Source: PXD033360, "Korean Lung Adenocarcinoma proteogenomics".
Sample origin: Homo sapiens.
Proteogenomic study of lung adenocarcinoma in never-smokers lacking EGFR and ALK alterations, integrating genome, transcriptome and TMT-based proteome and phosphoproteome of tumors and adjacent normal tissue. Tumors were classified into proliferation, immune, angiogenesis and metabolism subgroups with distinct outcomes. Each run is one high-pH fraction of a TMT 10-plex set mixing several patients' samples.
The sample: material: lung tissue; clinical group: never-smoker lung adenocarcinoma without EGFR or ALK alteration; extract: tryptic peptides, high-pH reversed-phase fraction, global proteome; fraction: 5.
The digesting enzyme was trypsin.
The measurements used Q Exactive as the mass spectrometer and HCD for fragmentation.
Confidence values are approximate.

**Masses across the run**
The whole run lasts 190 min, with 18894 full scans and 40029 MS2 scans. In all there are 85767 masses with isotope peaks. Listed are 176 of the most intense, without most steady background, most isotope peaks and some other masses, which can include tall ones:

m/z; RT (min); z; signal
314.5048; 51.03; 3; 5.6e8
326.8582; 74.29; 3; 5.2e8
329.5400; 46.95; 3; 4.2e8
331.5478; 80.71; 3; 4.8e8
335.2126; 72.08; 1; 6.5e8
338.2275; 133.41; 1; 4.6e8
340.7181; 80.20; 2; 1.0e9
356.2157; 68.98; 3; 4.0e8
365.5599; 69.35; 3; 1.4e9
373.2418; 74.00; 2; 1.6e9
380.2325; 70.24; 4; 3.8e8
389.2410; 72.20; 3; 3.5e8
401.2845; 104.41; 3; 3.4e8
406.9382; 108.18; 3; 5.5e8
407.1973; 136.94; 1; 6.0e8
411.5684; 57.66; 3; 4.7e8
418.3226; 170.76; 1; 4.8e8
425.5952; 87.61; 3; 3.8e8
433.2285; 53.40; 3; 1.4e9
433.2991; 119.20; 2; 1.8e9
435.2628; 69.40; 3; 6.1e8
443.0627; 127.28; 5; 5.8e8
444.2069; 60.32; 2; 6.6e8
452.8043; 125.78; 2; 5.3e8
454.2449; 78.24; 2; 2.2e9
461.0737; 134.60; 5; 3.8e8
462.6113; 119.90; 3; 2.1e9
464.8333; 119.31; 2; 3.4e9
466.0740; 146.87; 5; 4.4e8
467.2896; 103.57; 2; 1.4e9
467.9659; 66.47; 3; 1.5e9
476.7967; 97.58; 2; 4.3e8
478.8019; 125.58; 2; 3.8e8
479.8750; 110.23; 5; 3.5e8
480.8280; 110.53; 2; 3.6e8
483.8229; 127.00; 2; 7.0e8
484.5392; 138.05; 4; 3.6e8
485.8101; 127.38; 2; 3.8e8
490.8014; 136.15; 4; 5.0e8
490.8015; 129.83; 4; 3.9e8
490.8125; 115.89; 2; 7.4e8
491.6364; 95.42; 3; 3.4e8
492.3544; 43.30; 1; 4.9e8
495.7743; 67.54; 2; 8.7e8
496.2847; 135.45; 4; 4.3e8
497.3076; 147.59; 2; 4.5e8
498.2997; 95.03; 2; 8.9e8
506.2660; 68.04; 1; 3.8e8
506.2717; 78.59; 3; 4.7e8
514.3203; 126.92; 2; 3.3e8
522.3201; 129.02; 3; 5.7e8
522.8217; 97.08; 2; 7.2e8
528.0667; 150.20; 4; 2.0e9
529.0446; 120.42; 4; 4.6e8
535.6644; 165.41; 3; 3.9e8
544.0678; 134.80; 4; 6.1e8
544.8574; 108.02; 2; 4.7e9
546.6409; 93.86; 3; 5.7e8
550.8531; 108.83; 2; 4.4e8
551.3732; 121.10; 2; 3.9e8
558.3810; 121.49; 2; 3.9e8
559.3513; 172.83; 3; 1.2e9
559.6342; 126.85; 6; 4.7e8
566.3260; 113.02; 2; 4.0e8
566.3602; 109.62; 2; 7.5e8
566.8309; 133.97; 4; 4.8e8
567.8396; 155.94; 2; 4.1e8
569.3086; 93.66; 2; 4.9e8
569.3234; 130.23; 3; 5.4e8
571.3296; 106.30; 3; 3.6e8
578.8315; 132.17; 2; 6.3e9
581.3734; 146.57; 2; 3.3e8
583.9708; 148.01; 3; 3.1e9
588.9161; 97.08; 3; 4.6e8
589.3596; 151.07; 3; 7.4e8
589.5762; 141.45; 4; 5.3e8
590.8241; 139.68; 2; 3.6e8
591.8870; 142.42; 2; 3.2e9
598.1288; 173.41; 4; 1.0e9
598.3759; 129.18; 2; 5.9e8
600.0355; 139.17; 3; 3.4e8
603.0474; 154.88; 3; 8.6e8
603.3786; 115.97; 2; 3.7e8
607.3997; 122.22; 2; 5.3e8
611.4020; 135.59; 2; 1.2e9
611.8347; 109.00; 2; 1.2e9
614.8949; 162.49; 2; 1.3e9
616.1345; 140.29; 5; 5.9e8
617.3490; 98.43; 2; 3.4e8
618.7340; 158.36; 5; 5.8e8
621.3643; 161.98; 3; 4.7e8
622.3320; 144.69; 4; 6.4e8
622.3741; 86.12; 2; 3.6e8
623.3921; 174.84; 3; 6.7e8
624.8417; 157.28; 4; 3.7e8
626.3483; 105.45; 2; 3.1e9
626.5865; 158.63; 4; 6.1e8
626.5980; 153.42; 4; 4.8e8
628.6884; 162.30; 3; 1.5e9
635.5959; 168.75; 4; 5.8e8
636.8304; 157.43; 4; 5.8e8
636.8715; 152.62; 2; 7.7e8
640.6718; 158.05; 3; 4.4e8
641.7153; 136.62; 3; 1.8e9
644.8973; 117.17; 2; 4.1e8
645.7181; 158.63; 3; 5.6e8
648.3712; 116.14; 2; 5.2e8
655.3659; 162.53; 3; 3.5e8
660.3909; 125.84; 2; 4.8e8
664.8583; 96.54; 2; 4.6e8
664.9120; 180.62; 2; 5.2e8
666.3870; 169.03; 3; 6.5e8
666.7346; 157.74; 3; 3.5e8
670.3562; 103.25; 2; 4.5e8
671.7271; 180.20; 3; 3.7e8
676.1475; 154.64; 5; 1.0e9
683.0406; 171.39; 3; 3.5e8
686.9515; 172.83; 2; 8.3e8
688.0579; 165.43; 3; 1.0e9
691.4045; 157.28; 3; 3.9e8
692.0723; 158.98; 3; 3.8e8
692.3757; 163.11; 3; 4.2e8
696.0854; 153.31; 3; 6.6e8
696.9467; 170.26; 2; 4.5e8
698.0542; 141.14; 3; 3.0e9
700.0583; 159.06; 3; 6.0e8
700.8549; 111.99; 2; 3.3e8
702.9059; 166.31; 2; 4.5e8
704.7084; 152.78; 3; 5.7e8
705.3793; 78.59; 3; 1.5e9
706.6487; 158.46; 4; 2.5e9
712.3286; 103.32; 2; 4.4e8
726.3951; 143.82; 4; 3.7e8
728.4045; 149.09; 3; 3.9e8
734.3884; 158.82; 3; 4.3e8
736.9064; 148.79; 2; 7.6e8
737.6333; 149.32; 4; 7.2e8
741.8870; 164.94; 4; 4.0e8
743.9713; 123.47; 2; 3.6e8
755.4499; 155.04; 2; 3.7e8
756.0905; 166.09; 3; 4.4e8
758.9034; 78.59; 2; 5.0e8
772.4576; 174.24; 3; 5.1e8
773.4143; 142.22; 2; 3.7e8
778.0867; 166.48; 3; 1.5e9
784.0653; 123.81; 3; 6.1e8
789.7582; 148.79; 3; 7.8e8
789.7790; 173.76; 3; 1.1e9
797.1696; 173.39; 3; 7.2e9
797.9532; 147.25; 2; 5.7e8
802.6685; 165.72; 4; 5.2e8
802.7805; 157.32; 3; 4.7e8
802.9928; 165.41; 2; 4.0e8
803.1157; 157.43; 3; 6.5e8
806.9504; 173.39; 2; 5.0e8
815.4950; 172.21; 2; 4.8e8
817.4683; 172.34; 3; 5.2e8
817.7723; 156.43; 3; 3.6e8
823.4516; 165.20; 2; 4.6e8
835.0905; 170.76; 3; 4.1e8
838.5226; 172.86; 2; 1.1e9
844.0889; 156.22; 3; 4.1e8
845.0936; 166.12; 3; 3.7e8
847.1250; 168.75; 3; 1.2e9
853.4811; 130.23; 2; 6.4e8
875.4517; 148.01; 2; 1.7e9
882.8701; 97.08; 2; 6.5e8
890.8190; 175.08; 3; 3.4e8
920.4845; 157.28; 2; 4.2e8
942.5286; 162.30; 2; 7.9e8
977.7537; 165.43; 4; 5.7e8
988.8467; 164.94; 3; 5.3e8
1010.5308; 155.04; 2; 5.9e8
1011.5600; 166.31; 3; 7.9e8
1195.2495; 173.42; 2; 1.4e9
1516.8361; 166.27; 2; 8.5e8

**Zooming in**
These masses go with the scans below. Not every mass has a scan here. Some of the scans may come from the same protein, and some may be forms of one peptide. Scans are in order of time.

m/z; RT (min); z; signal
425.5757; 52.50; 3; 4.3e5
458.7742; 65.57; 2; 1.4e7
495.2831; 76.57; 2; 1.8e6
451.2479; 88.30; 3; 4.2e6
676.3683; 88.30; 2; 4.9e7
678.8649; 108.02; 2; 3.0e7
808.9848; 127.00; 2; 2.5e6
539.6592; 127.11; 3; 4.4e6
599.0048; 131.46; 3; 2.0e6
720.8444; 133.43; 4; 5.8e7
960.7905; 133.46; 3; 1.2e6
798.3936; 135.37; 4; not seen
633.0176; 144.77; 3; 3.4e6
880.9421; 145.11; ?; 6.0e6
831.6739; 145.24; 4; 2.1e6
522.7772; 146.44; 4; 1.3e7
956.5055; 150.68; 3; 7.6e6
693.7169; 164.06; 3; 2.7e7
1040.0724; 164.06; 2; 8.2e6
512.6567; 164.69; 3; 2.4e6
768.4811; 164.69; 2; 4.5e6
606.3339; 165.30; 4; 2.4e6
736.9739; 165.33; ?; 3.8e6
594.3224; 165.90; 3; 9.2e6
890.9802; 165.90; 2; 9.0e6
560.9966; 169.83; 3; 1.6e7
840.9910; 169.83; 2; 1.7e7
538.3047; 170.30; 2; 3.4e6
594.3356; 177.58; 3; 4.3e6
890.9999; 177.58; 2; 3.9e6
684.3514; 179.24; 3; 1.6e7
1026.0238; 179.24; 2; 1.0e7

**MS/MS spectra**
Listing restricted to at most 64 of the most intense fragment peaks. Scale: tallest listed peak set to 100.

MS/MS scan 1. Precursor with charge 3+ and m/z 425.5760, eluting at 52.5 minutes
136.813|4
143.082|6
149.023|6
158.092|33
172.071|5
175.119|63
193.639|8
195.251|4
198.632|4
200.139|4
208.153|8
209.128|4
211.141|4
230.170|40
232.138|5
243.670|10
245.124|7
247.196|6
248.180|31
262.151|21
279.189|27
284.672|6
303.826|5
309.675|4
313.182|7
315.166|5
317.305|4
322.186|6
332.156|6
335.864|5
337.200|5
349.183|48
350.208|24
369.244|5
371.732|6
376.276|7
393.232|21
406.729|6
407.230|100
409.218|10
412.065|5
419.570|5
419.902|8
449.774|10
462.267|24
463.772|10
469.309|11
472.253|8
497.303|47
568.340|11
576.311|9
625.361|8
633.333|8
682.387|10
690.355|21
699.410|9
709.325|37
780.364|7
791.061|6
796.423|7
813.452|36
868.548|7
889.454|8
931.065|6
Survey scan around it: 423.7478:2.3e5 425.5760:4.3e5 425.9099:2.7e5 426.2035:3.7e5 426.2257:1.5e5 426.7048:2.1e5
Suggested sequence: (tmt)-RGAAGGNLSSR, firm
Fragment matches: int AA = 143.082, y1-NH3 = 158.092, int GN = 172.071, y1 = 175.119, b1^2 = 193.639, tag ion = 230.170, y2-NH3 = 245.124, y2 = 262.151, b4-NH3^2 = 284.672, b5-NH3^2 = 313.182, int NLS = 315.166, y3-NH3 = 332.156, y3 = 349.183, b6^2 = 350.208, b7^2 = 407.230, precursor-H2O^3 = 419.570, precursor-NH3^3 = 419.902, y4 = 462.267, b8^2 = 463.772, b3-NH3 = 497.303, b4-NH3 = 568.340, y5 = 576.311, b5-NH3 = 625.361, y6 = 633.333, b6-NH3 = 682.387, y7 = 690.355, b6 = 699.410, b7-NH3 = 796.423, b7 = 813.452, y10 = 889.454

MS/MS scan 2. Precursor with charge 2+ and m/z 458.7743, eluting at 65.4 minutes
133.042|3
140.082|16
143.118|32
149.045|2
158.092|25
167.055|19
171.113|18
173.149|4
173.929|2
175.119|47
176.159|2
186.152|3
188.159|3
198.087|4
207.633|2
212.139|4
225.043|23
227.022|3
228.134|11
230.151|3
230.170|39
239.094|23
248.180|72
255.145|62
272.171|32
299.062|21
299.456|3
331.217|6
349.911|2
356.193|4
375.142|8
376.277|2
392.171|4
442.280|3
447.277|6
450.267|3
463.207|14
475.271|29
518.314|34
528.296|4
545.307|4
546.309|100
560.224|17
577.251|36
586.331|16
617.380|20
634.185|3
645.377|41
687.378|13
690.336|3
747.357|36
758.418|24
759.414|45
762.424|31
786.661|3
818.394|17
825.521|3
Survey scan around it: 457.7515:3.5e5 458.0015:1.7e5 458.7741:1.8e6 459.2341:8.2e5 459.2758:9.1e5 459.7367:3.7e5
Suggested sequence: (tmt)-TGSAVPR, good
Fragment matches: y1-NH3 = 158.092, y1 = 175.119, tag ion = 230.170, y2-NH3 = 255.145, y2 = 272.171, b1 = 331.217, y4 = 442.280, a3 = 447.277, b3 = 475.271, a4 = 518.314, b4-H2O = 528.296, b4 = 546.309, y6 = 586.331, a5 = 617.380, b5 = 645.377

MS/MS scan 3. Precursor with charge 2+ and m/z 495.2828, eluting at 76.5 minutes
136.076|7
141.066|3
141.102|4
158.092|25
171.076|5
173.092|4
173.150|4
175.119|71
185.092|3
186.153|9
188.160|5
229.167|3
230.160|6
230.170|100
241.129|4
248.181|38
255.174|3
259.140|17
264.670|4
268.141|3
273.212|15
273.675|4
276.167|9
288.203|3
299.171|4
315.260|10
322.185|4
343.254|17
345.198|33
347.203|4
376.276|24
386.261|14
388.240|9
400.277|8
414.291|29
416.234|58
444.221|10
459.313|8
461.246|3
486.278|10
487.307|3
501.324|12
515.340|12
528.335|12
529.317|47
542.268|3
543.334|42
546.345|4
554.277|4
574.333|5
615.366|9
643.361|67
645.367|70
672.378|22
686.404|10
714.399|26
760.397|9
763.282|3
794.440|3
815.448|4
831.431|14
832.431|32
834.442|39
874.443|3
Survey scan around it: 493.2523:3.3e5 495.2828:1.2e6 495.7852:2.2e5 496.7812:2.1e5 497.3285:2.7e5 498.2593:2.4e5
Suggested sequence: (tmt)-DALNATR, firm
Fragment matches: y1-NH3 = 158.092, int AT = 173.092, y1 = 175.119, tag ion = 230.170, y2-NH3 = 259.140, y2 = 276.167, int ALN = 299.171, b1 = 345.198, y3 = 347.203, a2 = 388.240, b2 = 416.234, y4-NH3 = 444.221, y4 = 461.246, precursor-H2O^2 = 486.278, a3 = 501.324, b3 = 529.317, y5 = 574.333, a4 = 615.366, b4 = 643.361, y6 = 645.367, a5 = 686.404, b5 = 714.399, b6 = 815.448

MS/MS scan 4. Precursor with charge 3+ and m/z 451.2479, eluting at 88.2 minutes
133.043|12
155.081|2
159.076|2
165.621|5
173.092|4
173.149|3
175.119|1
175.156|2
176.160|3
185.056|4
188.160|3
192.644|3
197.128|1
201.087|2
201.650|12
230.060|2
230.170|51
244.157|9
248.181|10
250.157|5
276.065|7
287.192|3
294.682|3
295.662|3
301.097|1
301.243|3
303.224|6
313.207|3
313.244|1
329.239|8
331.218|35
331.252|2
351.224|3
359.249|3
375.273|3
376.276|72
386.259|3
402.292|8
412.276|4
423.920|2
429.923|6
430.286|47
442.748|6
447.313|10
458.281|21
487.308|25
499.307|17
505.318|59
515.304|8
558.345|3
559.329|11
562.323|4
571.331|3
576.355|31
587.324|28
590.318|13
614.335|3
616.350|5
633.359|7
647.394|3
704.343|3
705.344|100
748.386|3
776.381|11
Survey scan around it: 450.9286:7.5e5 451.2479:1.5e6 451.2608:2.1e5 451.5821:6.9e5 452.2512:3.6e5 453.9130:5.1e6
Suggested sequence: (tmt)-TVC(cam)DAAEK(tmt), firm
Fragment matches: imm. C(cam) = 133.043, int AE-CO = 173.092, int AE = 201.087, tag ion = 230.170, y2-H2O^2 = 244.157, int C(cam)D = 276.065, a1 = 303.224, b1 = 331.218, y1-NH3 = 359.249, y1 = 376.276, a2 = 402.292, b2-H2O = 412.276, b2 = 430.286, y2-H2O = 487.308, y2 = 505.318, y3-H2O = 558.345, y3-NH3 = 559.329, a3 = 562.323, y3 = 576.355, b3 = 590.318, y4 = 647.394, b4 = 705.344, a5 = 748.386, b5 = 776.381

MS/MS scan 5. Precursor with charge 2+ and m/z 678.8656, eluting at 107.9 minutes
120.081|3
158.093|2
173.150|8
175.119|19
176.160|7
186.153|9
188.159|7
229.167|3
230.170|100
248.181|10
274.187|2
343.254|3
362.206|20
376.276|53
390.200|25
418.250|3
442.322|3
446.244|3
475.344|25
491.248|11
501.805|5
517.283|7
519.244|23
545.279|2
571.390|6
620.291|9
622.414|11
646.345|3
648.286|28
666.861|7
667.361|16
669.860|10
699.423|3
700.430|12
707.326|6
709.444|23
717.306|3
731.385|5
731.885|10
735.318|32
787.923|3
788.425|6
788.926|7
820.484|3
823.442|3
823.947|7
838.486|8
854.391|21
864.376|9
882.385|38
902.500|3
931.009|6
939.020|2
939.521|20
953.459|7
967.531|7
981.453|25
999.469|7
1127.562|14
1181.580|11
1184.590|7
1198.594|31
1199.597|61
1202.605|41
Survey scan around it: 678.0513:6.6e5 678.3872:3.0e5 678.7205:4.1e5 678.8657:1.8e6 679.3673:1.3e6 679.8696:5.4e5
Suggested sequence: (tmt)-C(cam)EESFVK(tmt), firm
Fragment matches: imm. F = 120.081, tag ion = 230.170, a1 = 362.206, y1 = 376.276, b1 = 390.200, y2 = 475.344, a2 = 491.248, b2 = 519.244, a3 = 620.291, y3 = 622.414, b3 = 648.286, precursor-H2O^2 = 669.860, a4 = 707.326, y4 = 709.444, b4-H2O = 717.306, b4 = 735.318, y5-H2O = 820.484, y5 = 838.486, a5 = 854.391, b5-H2O = 864.376, b5 = 882.385, a6 = 953.459, y6 = 967.531, b6 = 981.453

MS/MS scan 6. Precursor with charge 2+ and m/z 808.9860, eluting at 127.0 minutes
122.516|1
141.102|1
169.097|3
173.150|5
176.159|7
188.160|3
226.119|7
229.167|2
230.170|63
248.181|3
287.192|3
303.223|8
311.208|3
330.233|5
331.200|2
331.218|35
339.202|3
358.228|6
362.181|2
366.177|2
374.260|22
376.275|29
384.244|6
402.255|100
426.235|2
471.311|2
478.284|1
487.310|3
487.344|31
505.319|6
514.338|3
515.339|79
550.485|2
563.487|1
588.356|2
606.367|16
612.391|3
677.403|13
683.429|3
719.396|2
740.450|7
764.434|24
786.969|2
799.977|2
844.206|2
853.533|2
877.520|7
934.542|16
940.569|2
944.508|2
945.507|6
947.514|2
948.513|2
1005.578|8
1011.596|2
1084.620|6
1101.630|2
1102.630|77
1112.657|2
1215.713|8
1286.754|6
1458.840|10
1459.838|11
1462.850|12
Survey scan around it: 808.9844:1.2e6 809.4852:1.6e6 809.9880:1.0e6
Suggested sequence: (tmt)-TALPAGLSATEK(tmt), firm
Fragment matches: int PA-CO = 141.102, int PA = 169.097, int PAG = 226.119, tag ion = 230.170, a1 = 303.223, b1 = 331.218, int LPAG = 339.202, a2 = 374.260, y1 = 376.275, b2-H2O = 384.244, b2 = 402.255, int PAGLS = 426.235, y2-H2O = 487.310, a3 = 487.344, y2 = 505.319, b3 = 515.339, y3-H2O = 588.356, y3 = 606.367, b4 = 612.391, y4 = 677.403, b5 = 683.429, b6 = 740.450, y5 = 764.434, precursor-H2O^2 = 799.977, b7 = 853.533, y6 = 877.520, y7 = 934.542, b8 = 940.569, y8 = 1005.578, b9 = 1011.596, y9-H2O = 1084.620, y9 = 1102.630, b10 = 1112.657, y10 = 1215.713, y11 = 1286.754

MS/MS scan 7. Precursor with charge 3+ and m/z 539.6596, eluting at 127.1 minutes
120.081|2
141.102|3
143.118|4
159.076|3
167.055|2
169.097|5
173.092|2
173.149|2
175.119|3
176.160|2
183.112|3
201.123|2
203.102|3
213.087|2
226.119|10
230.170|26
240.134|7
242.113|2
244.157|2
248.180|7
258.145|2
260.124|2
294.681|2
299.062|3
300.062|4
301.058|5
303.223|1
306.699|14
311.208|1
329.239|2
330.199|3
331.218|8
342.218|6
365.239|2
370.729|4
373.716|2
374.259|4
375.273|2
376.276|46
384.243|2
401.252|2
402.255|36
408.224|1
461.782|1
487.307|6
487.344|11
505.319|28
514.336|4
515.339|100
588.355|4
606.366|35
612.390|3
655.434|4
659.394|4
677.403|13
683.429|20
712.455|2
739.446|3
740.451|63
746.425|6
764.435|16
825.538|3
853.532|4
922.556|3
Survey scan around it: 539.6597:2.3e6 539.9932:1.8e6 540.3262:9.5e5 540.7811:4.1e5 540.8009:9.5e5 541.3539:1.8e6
Same neutral mass as scan 6, in a different charge state and at about the same time. The peaks in common include scan 6's b5, b6, b7, y1, y2, y3, y4 and y5.
Suggested sequence: (tmt)-TALPAGLSATEK(tmt), firm
Fragment matches: int PA-CO = 141.102, int SA = 159.076, int PA = 169.097, int AT = 173.092, int LS-H2O = 183.112, int LS = 201.123, int PAG = 226.119, tag ion = 230.170, int GLS-H2O = 240.134, int SAT-H2O = 242.113, y2-H2O^2 = 244.157, int GLS = 258.145, int SAT = 260.124, y3-H2O^2 = 294.681, a1 = 303.223, y4-H2O^2 = 330.199, b1 = 331.218, y5-H2O^2 = 373.716, a2 = 374.259, y1 = 376.276, b2-H2O = 384.243, b2 = 402.255, y2-H2O = 487.307, a3 = 487.344, y2 = 505.319, b3 = 515.339, y3-H2O = 588.355, y3 = 606.366, b4 = 612.390, a5 = 655.434, y4-H2O = 659.394, y4 = 677.403, b5 = 683.429, a6 = 712.455, b6 = 740.451, y5-H2O = 746.425, y5 = 764.435, a7 = 825.538, b7 = 853.532, b8-H2O = 922.556

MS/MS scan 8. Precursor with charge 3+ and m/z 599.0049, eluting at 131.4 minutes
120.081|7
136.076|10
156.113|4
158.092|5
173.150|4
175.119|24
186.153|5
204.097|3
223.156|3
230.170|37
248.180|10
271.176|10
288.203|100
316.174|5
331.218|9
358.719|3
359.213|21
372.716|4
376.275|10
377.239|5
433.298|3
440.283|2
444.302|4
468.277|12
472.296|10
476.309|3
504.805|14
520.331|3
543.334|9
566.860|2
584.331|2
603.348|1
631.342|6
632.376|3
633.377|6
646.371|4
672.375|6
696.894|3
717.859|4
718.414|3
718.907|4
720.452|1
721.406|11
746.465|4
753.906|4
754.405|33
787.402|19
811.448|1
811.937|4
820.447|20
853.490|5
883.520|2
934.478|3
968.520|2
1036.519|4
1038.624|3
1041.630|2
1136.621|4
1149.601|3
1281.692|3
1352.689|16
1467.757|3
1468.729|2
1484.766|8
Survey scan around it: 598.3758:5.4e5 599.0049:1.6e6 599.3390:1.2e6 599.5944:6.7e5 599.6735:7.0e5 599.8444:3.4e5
Suggested sequence: (tmt)-EIAQ(deam)DFK(tmt)TDLR, firm
Fragment matches: imm. F = 120.081, y1-NH3 = 158.092, y1 = 175.119, tag ion = 230.170, y2-NH3 = 271.176, y2 = 288.203, a1 = 331.218, b1 = 359.213, a2 = 444.302, b2 = 472.296, y6^2 = 504.805, b3 = 543.334, b7^2 = 646.371, b4 = 672.375, b8^2 = 696.894, y10^2 = 718.907, int DFK(tmt)T = 721.406, b9^2 = 754.405, b5 = 787.402, b6 = 934.478

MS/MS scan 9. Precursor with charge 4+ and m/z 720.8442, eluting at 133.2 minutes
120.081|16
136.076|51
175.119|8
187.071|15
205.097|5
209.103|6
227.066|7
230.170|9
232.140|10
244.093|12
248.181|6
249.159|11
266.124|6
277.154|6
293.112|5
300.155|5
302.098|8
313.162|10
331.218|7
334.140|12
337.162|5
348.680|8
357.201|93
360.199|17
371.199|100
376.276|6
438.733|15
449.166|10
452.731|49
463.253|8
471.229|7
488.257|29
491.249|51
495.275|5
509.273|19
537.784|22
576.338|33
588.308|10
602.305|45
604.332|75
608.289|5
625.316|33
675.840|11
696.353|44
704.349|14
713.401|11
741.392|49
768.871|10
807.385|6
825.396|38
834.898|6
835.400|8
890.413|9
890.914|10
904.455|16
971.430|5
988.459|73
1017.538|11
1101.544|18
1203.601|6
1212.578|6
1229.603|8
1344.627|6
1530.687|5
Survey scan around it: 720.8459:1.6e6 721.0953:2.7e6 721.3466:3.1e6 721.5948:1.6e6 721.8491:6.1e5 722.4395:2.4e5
Suggested sequence: (tmt)-TC(cam)LHYLGEFGEDQIYEAHQQGR, firm
Fragment matches: imm. F = 120.081, imm. Y = 136.076, y1 = 175.119, int GE = 187.071, int FG = 205.097, int AH = 209.103, tag ion = 230.170, y2 = 232.140, int DQ = 244.093, int YL-CO = 249.159, int HQ = 266.124, int YL = 277.154, int YE = 293.112, int LGE = 300.155, int GED = 302.098, y5^2 = 313.162, b1 = 331.218, int GEF = 334.140, int AHQ = 337.162, y6^2 = 348.680, y3 = 360.199, b4^2 = 371.199, int FGED = 449.166, b5^2 = 452.731, a2 = 463.253, y4-NH3 = 471.229, y4 = 488.257, b2 = 491.249, b6^2 = 509.273, b7^2 = 537.784, a3 = 576.338, b8^2 = 602.305, b3 = 604.332, y5-NH3 = 608.289, y5 = 625.316, b9^2 = 675.840, y6 = 696.353, b10^2 = 704.349, a4 = 713.401, b4 = 741.392, b11^2 = 768.871, y7-H2O = 807.385, y7 = 825.396, b13^2 = 890.413, b13^2 M+1 = 890.914, b5 = 904.455, y8-NH3 = 971.430, y8 = 988.459, b6 = 1017.538, y9 = 1101.544, b8 = 1203.601, y10-NH3 = 1212.578, y10 = 1229.603, y11 = 1344.627, y13 = 1530.687

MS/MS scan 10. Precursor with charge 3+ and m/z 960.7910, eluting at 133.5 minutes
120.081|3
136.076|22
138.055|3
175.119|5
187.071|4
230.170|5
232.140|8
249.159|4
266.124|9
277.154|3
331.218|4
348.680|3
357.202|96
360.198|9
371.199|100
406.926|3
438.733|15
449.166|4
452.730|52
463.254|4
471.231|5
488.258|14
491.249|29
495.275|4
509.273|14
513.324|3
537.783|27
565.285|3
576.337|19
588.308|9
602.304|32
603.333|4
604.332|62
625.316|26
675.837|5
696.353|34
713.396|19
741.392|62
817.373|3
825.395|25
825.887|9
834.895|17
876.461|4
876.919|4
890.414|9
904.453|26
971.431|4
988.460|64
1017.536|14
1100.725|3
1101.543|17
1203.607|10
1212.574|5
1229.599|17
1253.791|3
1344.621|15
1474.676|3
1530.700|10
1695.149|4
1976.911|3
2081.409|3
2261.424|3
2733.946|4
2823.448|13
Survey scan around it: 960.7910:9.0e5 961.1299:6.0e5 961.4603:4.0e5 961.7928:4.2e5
Same neutral mass as scan 9, at another charge and at about the same time. Recurring here: scan 9's y6, y6^2, y7, y8, y9, y10, y11 and y13.
Suggested sequence: (tmt)-TC(cam)LHYLGEFGEDQIYEAHQQGR, firm
Fragment matches: imm. F = 120.081, imm. Y = 136.076, y1 = 175.119, int GE = 187.071, tag ion = 230.170, y2 = 232.140, int YL-CO = 249.159, int HQ = 266.124, int YL = 277.154, b1 = 331.218, y6^2 = 348.680, y3 = 360.198, b4^2 = 371.199, int FGED = 449.166, b5^2 = 452.730, a2 = 463.254, y4-NH3 = 471.231, y4 = 488.258, b2 = 491.249, b6^2 = 509.273, b7^2 = 537.783, a3 = 576.337, b8^2 = 602.304, b3 = 604.332, y5 = 625.316, b9^2 = 675.837, y6 = 696.353, a4 = 713.396, b4 = 741.392, b12-H2O^2 = 817.373, y7 = 825.395, a5 = 876.461, b13^2 = 890.414, b5 = 904.453, y8-NH3 = 971.431, y8 = 988.460, b6 = 1017.536, y9 = 1101.543, b8 = 1203.607, y10-NH3 = 1212.574, y10 = 1229.599, y11 = 1344.621, y13 = 1530.700, y17 = 1976.911

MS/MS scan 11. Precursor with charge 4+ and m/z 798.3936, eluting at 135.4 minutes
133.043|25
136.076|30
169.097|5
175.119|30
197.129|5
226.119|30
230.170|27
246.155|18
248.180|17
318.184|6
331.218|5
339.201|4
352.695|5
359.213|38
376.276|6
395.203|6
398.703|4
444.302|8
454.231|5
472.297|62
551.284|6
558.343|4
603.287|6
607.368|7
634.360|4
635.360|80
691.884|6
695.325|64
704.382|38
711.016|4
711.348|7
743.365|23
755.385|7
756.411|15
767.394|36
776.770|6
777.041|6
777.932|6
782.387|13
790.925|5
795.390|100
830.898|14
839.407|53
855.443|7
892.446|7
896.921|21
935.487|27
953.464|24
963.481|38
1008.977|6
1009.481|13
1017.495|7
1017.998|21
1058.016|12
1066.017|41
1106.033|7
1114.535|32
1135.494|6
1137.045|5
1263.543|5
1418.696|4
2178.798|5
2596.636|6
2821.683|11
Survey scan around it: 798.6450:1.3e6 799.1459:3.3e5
Suggested sequence: (tmt)-EIYC(cam)PAPPQIDNGIIQGERDHYGYR, firm
Fragment matches: imm. C(cam) = 133.043, imm. Y = 136.076, int PA = 169.097, y1 = 175.119, int PQ = 226.119, tag ion = 230.170, a1 = 331.218, int PQI = 339.201, b1 = 359.213, y3 = 395.203, a2 = 444.302, int PQID = 454.231, b2 = 472.297, int PPQID = 551.284, a3 = 607.368, b3 = 635.360, y5 = 695.325, y18^3 = 711.016, y18^3 M+1 = 711.348, y19^3 = 743.365, a4 = 767.394, y13^2 = 782.387, b4 = 795.390, y14-NH3^2 = 830.898, y14^2 = 839.407, b5 = 892.446, y15^2 = 896.921, a6 = 935.487, y16^2 = 953.464, b6 = 963.481, y17-NH3^2 = 1008.977, y17-NH3^2 M+1 = 1009.481, y17^2 = 1017.495, y18^2 = 1066.017, y19-NH3^2 = 1106.033, y19^2 = 1114.535, y9-NH3 = 1135.494, y10-NH3 = 1263.543

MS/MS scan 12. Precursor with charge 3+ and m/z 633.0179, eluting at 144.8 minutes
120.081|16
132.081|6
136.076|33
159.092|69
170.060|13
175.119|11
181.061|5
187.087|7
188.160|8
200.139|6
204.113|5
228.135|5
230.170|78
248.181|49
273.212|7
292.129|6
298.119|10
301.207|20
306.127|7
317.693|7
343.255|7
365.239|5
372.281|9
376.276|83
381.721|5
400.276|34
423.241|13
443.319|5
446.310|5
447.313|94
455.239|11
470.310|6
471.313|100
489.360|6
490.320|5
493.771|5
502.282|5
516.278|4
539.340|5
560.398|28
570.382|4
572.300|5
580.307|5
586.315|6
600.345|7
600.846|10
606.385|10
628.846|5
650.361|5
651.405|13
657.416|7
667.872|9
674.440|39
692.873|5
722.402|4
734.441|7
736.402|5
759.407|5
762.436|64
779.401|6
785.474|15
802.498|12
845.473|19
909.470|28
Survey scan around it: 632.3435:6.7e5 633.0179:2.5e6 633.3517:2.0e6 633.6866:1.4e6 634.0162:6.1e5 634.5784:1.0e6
Suggested sequence: (tmt)-AVAYQM(ox)WQNLAK(tmt), firm
Fragment matches: imm. Y = 136.076, imm. W = 159.092, int NL-CO = 200.139, int NL = 228.135, tag ion = 230.170, a1 = 273.212, int YQ = 292.129, b1 = 301.207, a2 = 372.281, y1 = 376.276, b2 = 400.276, a3 = 443.319, y2 = 447.313, b3 = 471.313, y3 = 560.398, y4-NH3 = 657.416, y4 = 674.440, a5 = 734.441, b5 = 762.436, y5-NH3 = 785.474, y5 = 802.498, b6-CH4SO = 845.473, b6 = 909.470

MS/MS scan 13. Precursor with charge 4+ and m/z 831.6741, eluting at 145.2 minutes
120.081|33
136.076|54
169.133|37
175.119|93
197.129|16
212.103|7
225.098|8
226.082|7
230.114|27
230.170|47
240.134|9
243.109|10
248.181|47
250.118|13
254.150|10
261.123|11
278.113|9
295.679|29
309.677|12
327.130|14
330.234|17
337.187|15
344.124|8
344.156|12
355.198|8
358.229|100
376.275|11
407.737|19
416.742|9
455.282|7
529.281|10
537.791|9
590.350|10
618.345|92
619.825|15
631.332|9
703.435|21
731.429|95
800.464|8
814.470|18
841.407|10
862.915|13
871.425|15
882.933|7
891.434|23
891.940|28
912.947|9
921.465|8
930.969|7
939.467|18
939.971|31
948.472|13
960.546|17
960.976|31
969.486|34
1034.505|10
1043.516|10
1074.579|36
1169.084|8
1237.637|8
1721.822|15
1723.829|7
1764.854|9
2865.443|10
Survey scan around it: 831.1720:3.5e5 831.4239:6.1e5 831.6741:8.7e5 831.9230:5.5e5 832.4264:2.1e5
Suggested sequence: (tmt)-QPYITQNYFPVGTVVEYEC(cam)RPGYRR at M+2, good
Fragment matches: imm. F = 120.081, imm. Y = 136.076, int PV-CO = 169.133, y1 = 175.119, int PV = 197.129, int TQ-H2O = 212.103, int TQ = 230.114, tag ion = 230.170, int QN = 243.109, int NY-CO = 250.118, int PVG = 254.150, int PY = 261.123, int NY = 278.113, a1 = 330.234, int TQN = 344.156, int PVGT = 355.198, b1 = 358.229, b2 = 455.282, a3 = 590.350, b3 = 618.345, y5-NH3 = 631.332, a4 = 703.435, b4 = 731.429, b5-H2O = 814.470, y14-NH3^2 = 862.915, y14^2 = 871.425, y16-NH3^2 = 960.976, y16^2 = 969.486, y17-NH3^2 = 1034.505, b7 = 1074.579, b8 = 1237.637, y14-H2O = 1723.829

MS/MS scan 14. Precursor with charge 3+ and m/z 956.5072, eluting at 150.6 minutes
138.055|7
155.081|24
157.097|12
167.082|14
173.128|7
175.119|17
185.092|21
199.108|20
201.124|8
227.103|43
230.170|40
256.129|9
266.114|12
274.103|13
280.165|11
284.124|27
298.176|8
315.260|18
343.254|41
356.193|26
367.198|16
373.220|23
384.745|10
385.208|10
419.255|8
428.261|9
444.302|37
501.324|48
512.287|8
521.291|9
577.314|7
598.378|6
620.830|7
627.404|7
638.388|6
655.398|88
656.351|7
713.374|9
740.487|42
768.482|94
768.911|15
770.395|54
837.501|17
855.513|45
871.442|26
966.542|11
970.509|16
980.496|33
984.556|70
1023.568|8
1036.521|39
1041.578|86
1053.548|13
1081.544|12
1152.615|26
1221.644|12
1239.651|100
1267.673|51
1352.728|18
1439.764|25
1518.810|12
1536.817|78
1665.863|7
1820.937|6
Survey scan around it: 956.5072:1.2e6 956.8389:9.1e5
Suggested sequence: (tmt)-LTGPGLSEGPEPSISVM(ox)VTGGPWPTR, fair or (tmt)-LTGPGLSEGPEP(ox)SISVMVTGGPWPTR, speculative
The site of the modification is ambiguous.
Fragment matches under the best match: int GP = 155.081, int PS-CO = 157.097, int PS-H2O = 167.082, int LS-CO = 173.128, y1 = 175.119, int PS = 185.092, int PT = 199.108, int LS = 201.124, int PE = 227.103, tag ion = 230.170, int TGP = 256.129, int EGP-H2O = 266.114, int SEG = 274.103, int PSI-H2O = 280.165, int EGP = 284.124, int PSI = 298.176, a1 = 315.260, b1 = 343.254, y3-NH3 = 356.193, y3 = 373.220, int PSIS = 385.208, b2 = 444.302, b3 = 501.324, b4 = 598.378, a5 = 627.404, b5 = 655.398, y5 = 656.351, y6 = 713.374, a6 = 740.487, b6 = 768.482, y7 = 770.395, b7-H2O = 837.501, b7 = 855.513, y8 = 871.442, b8-H2O = 966.542, y9 = 970.509, b8 = 984.556, b9-H2O = 1023.568, b9 = 1041.578, y10-CH4SO = 1053.548, y11-CH4SO = 1152.615, y12-CH4SO = 1239.651, b11 = 1267.673, y13-CH4SO = 1352.728, y14-CH4SO = 1439.764, y15-CH4SO = 1536.817, y16-CH4SO = 1665.863

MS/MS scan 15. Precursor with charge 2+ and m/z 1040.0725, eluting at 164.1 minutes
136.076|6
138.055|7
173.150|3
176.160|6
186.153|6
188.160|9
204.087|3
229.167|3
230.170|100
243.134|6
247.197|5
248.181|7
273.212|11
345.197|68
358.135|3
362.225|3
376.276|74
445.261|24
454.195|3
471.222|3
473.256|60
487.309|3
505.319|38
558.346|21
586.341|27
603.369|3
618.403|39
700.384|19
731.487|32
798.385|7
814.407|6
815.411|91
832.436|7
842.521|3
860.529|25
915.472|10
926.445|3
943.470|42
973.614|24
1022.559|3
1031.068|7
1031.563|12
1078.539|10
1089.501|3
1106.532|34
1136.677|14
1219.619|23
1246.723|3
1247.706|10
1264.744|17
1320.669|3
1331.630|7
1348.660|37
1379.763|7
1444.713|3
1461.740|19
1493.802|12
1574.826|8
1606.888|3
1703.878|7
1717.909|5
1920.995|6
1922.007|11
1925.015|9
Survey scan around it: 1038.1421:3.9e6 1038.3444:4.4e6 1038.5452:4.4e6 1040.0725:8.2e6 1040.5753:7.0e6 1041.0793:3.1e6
Suggested sequence: (tmt)-DQLNDQYLELLEK(tmt), firm
Fragment matches: imm. Y = 136.076, tag ion = 230.170, int LE = 243.134, b1 = 345.197, int NDQ = 358.135, y1 = 376.276, a2 = 445.261, int QLND = 471.222, b2 = 473.256, y6^2 = 487.309, y2 = 505.319, a3 = 558.346, b3 = 586.341, y3 = 618.403, b4 = 700.384, y4 = 731.487, b5-NH3 = 798.385, b5 = 815.411, y5-H2O = 842.521, y5 = 860.529, a6 = 915.472, b6-NH3 = 926.445, b6 = 943.470, y6 = 973.614, precursor-H2O^2 = 1031.068, precursor-NH3^2 = 1031.563, a7 = 1078.539, b7-NH3 = 1089.501, b7 = 1106.532, y7 = 1136.677, b8 = 1219.619, y8-H2O = 1246.723, y8-NH3 = 1247.706, y8 = 1264.744, a9 = 1320.669, b9-NH3 = 1331.630, b9 = 1348.660, y9 = 1379.763, b10-NH3 = 1444.713, b10 = 1461.740, y10 = 1493.802, b11 = 1574.826, y11 = 1606.888, b12 = 1703.878, y12-NH3 = 1717.909

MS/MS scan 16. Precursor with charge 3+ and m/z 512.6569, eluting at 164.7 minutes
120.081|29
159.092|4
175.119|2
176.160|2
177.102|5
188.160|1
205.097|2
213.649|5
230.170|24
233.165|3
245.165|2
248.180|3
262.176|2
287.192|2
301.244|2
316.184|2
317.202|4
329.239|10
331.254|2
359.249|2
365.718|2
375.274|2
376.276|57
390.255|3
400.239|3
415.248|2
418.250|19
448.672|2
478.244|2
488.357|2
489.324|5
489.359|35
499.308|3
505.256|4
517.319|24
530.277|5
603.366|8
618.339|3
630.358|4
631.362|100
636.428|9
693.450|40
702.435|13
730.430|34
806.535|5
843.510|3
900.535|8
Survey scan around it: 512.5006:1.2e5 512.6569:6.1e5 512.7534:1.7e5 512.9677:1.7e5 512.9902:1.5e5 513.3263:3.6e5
Suggested sequence: (tmt)-STVNVLGFLK(tmt), firm
Fragment matches: imm. F = 120.081, int GF-CO = 177.102, int GF = 205.097, tag ion = 230.170, b1 = 317.202, y1-NH3 = 359.249, y1 = 376.276, a2 = 390.255, b2-H2O = 400.239, b2 = 418.250, a3 = 489.324, y2 = 489.359, b3-H2O = 499.308, b3 = 517.319, a4 = 603.366, b4 = 631.362, y3 = 636.428, y4 = 693.450, a5 = 702.435, b5 = 730.430, y5 = 806.535, b6 = 843.510, b7 = 900.535

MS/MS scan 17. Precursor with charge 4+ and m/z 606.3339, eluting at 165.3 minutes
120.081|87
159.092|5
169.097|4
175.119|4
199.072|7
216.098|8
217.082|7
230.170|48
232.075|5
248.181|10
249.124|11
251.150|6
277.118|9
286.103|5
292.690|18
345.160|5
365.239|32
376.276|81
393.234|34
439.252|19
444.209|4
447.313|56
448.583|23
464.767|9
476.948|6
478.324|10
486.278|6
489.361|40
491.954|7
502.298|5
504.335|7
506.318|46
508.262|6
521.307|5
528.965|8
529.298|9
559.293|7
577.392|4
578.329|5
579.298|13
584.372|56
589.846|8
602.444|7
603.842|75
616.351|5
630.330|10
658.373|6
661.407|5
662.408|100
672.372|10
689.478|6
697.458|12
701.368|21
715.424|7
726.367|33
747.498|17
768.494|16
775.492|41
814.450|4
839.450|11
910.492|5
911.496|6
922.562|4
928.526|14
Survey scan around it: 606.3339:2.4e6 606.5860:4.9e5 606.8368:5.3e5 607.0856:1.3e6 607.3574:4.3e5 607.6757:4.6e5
Suggested sequence: (tmt)-YLVGLFEDTNLC(cam)AIHAK(tmt), firm
Fragment matches: imm. F = 120.081, int DT-H2O = 199.072, int TN = 216.098, int DT = 217.082, tag ion = 230.170, int C(cam)A = 232.075, int FE-CO = 249.124, int IH = 251.150, int FE = 277.118, y3^2 = 292.690, int LC(cam)A = 345.160, a1 = 365.239, y1 = 376.276, b1 = 393.234, int DTNL = 444.209, y2 = 447.313, y6^2 = 464.767, a2 = 478.324, b2 = 506.318, y7^2 = 521.307, a3 = 577.392, y8^2 = 578.329, y3 = 584.372, b4 = 662.408, y4 = 697.458, a5 = 747.498, y5 = 768.494, b5 = 775.492, y6-NH3 = 911.496, b6 = 922.562, y6 = 928.526

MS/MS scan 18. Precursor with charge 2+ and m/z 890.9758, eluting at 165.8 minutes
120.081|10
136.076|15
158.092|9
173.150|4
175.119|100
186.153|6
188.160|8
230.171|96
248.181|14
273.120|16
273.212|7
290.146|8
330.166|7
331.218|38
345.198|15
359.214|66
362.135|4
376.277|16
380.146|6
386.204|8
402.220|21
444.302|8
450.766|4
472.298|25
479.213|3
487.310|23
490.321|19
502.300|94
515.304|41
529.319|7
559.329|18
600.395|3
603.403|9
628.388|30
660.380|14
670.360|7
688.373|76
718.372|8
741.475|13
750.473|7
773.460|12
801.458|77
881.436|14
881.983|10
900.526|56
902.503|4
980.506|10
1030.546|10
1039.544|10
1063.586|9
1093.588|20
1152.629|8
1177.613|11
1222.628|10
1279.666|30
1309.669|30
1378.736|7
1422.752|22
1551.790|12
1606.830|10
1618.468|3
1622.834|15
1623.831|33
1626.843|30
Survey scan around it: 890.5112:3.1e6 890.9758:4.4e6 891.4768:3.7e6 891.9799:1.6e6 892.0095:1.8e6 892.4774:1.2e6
Suggested sequence: (tmt)-ELSELVYTDVLDR, firm
Fragment matches: imm. Y = 136.076, y1-NH3 = 158.092, y1 = 175.119, tag ion = 230.171, y2-NH3 = 273.120, y2 = 290.146, int LSE = 330.166, a1 = 331.218, b1 = 359.214, int YTD-H2O = 362.135, int YTD = 380.146, y3-NH3 = 386.204, a2 = 444.302, b2 = 472.298, int VYTD = 479.213, y4 = 502.300, b3 = 559.329, a4 = 660.380, b4-H2O = 670.360, b4 = 688.373, y6 = 718.372, a5 = 773.460, b5 = 801.458, y7 = 881.436, precursor-H2O^2 = 881.983, b6 = 900.526, y8 = 980.506, b7 = 1063.586, y9 = 1093.588, y10 = 1222.628, b9 = 1279.666, y11 = 1309.669, b10 = 1378.736, y12 = 1422.752
Another precursor seems to contribute: (tmt)-DGIILC(cam)EFINK(tmt), charge 2, m/z 890.51; its peaks: y1 = 376.277, b2 = 402.220, y2 = 490.321, b3 = 515.304, y3 = 603.403, b4 = 628.388, b5 = 741.475, y4 = 750.473, b7 = 1030.546, y6 = 1039.544, y7 = 1152.629, b8 = 1177.613

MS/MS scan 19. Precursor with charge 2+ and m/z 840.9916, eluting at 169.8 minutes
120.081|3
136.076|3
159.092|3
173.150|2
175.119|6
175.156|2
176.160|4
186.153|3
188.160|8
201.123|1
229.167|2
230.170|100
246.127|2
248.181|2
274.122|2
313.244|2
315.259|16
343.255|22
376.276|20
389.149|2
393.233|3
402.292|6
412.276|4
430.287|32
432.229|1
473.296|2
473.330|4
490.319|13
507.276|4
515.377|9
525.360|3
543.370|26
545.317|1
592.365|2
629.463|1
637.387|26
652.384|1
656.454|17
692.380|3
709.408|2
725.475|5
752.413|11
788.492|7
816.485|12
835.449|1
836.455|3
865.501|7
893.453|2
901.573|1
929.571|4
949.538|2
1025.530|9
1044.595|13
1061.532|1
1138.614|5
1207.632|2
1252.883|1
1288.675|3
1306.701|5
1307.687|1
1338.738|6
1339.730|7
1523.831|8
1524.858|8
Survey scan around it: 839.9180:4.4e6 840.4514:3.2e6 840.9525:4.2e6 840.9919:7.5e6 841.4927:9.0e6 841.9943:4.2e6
Suggested sequence: (tmt)-LSLLC(cam)IDFNK(tmt), firm
Fragment matches: imm. F = 120.081, int SL = 201.123, tag ion = 230.170, int LC(cam)-CO = 246.127, int LC(cam) = 274.122, a1 = 315.259, b1 = 343.255, y1 = 376.276, int C(cam)ID = 389.149, a2 = 402.292, b2-H2O = 412.276, b2 = 430.287, y2-NH3 = 473.296, y2 = 490.319, a3 = 515.377, b3-H2O = 525.360, b3 = 543.370, y3 = 637.387, b4 = 656.454, y4 = 752.413, a5 = 788.492, b5 = 816.485, y5 = 865.501, a6 = 901.573, b6 = 929.571, y6 = 1025.530, b7 = 1044.595, y7 = 1138.614, b9-NH3 = 1288.675, y9 = 1338.738, y9 M+1 = 1339.730

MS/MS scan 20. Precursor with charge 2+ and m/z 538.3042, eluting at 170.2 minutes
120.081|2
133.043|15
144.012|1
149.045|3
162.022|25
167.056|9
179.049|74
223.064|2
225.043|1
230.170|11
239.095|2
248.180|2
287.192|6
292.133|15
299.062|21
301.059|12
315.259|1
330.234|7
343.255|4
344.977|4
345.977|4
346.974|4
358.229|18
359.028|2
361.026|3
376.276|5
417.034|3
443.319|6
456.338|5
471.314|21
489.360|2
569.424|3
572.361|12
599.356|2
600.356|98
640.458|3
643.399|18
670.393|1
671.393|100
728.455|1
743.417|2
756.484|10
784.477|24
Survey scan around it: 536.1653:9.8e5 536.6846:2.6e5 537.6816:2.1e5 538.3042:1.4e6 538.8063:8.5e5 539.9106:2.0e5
Suggested sequence: (tmt)-GALEALLC(cam), firm
Fragment matches: imm. C(cam) = 133.043, y1 = 179.049, tag ion = 230.170, b1 = 287.192, y2 = 292.133, a2 = 330.234, b2 = 358.229, a3 = 443.319, b3 = 471.314, a4 = 572.361, b4 = 600.356, a5 = 643.399, b5 = 671.393, a6 = 756.484, b6 = 784.477

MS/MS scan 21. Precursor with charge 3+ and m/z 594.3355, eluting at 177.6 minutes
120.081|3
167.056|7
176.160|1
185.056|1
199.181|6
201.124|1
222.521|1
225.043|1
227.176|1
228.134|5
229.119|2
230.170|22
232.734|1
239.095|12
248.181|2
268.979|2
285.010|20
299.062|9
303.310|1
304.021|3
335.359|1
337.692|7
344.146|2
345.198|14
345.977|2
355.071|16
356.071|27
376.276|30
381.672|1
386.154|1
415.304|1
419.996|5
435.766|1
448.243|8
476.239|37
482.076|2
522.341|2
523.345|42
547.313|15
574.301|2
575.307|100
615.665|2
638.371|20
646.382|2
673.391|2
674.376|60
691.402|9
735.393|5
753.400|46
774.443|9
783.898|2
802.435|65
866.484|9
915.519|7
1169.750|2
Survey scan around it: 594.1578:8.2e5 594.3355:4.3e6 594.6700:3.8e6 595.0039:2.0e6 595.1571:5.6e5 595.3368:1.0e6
Suggested sequence: (tmt)-DMVVQLIDDFK(tmt), firm
Fragment matches: imm. F = 120.081, int LI-CO = 199.181, int ID-CO = 201.124, int LI = 227.176, int VQ = 228.134, int ID = 229.119, tag ion = 230.170, int IDD = 344.146, b1 = 345.198, y1 = 376.276, a2 = 448.243, b2 = 476.239, y2 = 523.345, a3 = 547.313, b3 = 575.307, y3 = 638.371, a4 = 646.382, b4 = 674.376, y4-H2O = 735.393, y4 = 753.400, a5 = 774.443, b5 = 802.435, y5 = 866.484, b6 = 915.519

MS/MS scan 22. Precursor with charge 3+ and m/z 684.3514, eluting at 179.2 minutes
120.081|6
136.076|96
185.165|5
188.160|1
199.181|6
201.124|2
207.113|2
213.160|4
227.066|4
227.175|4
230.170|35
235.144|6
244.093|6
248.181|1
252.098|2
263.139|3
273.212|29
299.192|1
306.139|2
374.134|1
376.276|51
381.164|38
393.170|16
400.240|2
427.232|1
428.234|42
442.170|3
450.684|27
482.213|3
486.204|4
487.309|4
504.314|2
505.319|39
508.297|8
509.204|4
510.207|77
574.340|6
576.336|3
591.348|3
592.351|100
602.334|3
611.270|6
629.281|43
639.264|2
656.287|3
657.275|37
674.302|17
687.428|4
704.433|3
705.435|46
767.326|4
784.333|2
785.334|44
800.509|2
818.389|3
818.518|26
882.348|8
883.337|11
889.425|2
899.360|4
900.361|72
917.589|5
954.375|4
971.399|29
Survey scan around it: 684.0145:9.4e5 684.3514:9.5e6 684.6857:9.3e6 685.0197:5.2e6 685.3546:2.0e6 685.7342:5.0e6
Suggested sequence: (tmt)-C(triox)EFQDAYVLLSEK(tmt), good
Fragment matches: imm. F = 120.081, imm. Y = 136.076, int VL-CO = 185.165, int LL-CO = 199.181, int LS = 201.124, int VL = 213.160, int LL = 227.175, tag ion = 230.170, int YV-CO = 235.144, int QD = 244.093, int YV = 263.139, y1 = 376.276, b1 = 381.164, a2 = 482.213, y2-H2O = 487.309, y2 = 505.319, b2 = 510.207, y3-H2O = 574.340, y3 = 592.351, a3 = 629.281, b3-H2O = 639.264, b3 = 657.275, y4-H2O = 687.428, y4 = 705.435, b4-H2O = 767.326, b4 = 785.334, y5-H2O = 800.509, y5 = 818.518, b5-H2O = 882.348, b5-NH3 = 883.337, b5 = 900.361, y6 = 917.589, b6-NH3 = 954.375, b6 = 971.399

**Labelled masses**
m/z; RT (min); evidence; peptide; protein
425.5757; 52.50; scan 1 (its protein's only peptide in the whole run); (tmt)-RGAAGGNLSSR; SIN3B (rests on one peptide)
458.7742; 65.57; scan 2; (tmt)-TGSAVPR; THOP1
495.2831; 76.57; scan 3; (tmt)-DALNATR; HSPD1
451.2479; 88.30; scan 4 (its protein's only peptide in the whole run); (tmt)-TVC(cam)DAAEK(tmt); PLIN3 (rests on one peptide)
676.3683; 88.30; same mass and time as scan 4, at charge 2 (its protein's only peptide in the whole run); (tmt)-TVC(cam)DAAEK(tmt); PLIN3 (rests on one peptide)
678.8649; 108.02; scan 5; (tmt)-C(cam)EESFVK(tmt); CD55 (or a close relative)
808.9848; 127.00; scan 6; (tmt)-TALPAGLSATEK(tmt); CCDC93
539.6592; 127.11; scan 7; (tmt)-TALPAGLSATEK(tmt); CCDC93
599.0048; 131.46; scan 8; (tmt)-EIAQ(deam)DFK(tmt)TDLR; H3C1 (or a close relative)
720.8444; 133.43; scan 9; (tmt)-TC(cam)LHYLGEFGEDQIYEAHQQGR; MZB1
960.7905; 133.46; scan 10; (tmt)-TC(cam)LHYLGEFGEDQIYEAHQQGR; MZB1
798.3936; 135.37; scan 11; (tmt)-EIYC(cam)PAPPQIDNGIIQGERDHYGYR; CD55
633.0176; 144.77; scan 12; (tmt)-AVAYQM(ox)WQNLAK(tmt); MZB1
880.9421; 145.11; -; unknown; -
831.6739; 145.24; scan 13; (tmt)-QPYITQNYFPVGTVVEYEC(cam)RPGYRR at M+2; CD55
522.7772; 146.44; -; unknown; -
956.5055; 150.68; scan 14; (tmt)-LTGPGLSEGPEPSISVM(ox)VTGGPWPTR (site uncertain); MZB1
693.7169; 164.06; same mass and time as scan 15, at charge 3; (tmt)-DQLNDQYLELLEK(tmt); CCDC93
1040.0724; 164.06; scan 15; (tmt)-DQLNDQYLELLEK(tmt); CCDC93
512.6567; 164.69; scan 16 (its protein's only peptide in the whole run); (tmt)-STVNVLGFLK(tmt); PTPRG (rests on one peptide)
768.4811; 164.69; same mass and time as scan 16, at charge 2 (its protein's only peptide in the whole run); (tmt)-STVNVLGFLK(tmt); PTPRG (rests on one peptide)
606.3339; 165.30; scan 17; (tmt)-YLVGLFEDTNLC(cam)AIHAK(tmt); H3C1 (or a close relative)
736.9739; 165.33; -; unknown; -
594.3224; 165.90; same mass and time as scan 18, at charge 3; (tmt)-ELSELVYTDVLDR; MZB1
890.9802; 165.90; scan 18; (tmt)-ELSELVYTDVLDR; MZB1
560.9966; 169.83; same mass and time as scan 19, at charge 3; (tmt)-LSLLC(cam)IDFNK(tmt); THOP1
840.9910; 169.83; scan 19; (tmt)-LSLLC(cam)IDFNK(tmt); THOP1
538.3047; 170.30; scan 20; (tmt)-GALEALLC(cam); MZB1
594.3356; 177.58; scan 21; (tmt)-DMVVQLIDDFK(tmt); SRPK2
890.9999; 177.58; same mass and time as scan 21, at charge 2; (tmt)-DMVVQLIDDFK(tmt); SRPK2
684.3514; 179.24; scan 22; (tmt)-C(triox)EFQDAYVLLSEK(tmt); HSPD1
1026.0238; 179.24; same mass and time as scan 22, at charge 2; (tmt)-C(triox)EFQDAYVLLSEK(tmt); HSPD1

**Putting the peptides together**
- Scans 2 and 19: 2 peptides of Thimet oligopeptidase (THOP1, P52888). These scans cover residues 171-180 and 527-533 of its 689 residues.
- Scans 3 and 22: 2 peptides of 60 kDa heat shock protein, mitochondrial (HSPD1, P10809). These scans cover residues 237-249 and 423-429 of its 573 residues.
- Scans 5, 11 and 13: 3 peptides of Complement decay-accelerating factor (CD55, P08174). These scans cover residues 65-71, 111-135 and 222-246 of its 381 residues. 1 of the peptides could also come from a close relative.
- Scans 6, 7 and 15: 2 peptides of Coiled-coil domain-containing protein 93 (CCDC93, Q567U6). These scans cover residues 225-236 and 589-601 of its 631 residues.
- Scans 8 and 17: 2 peptides of Histone H3.1 (H3C1, P68431). These scans cover residues 74-84 and 100-116 of its 136 residues. Each could also come from a close relative.
- Scans 9, 10, 12, 14, 18 and 20: 5 peptides of Marginal zone B- and B1-cell-specific protein (MZB1, Q8WU39). These scans cover residues 55-66, 81-93, 113-138 and 142-171 of its 189 residues.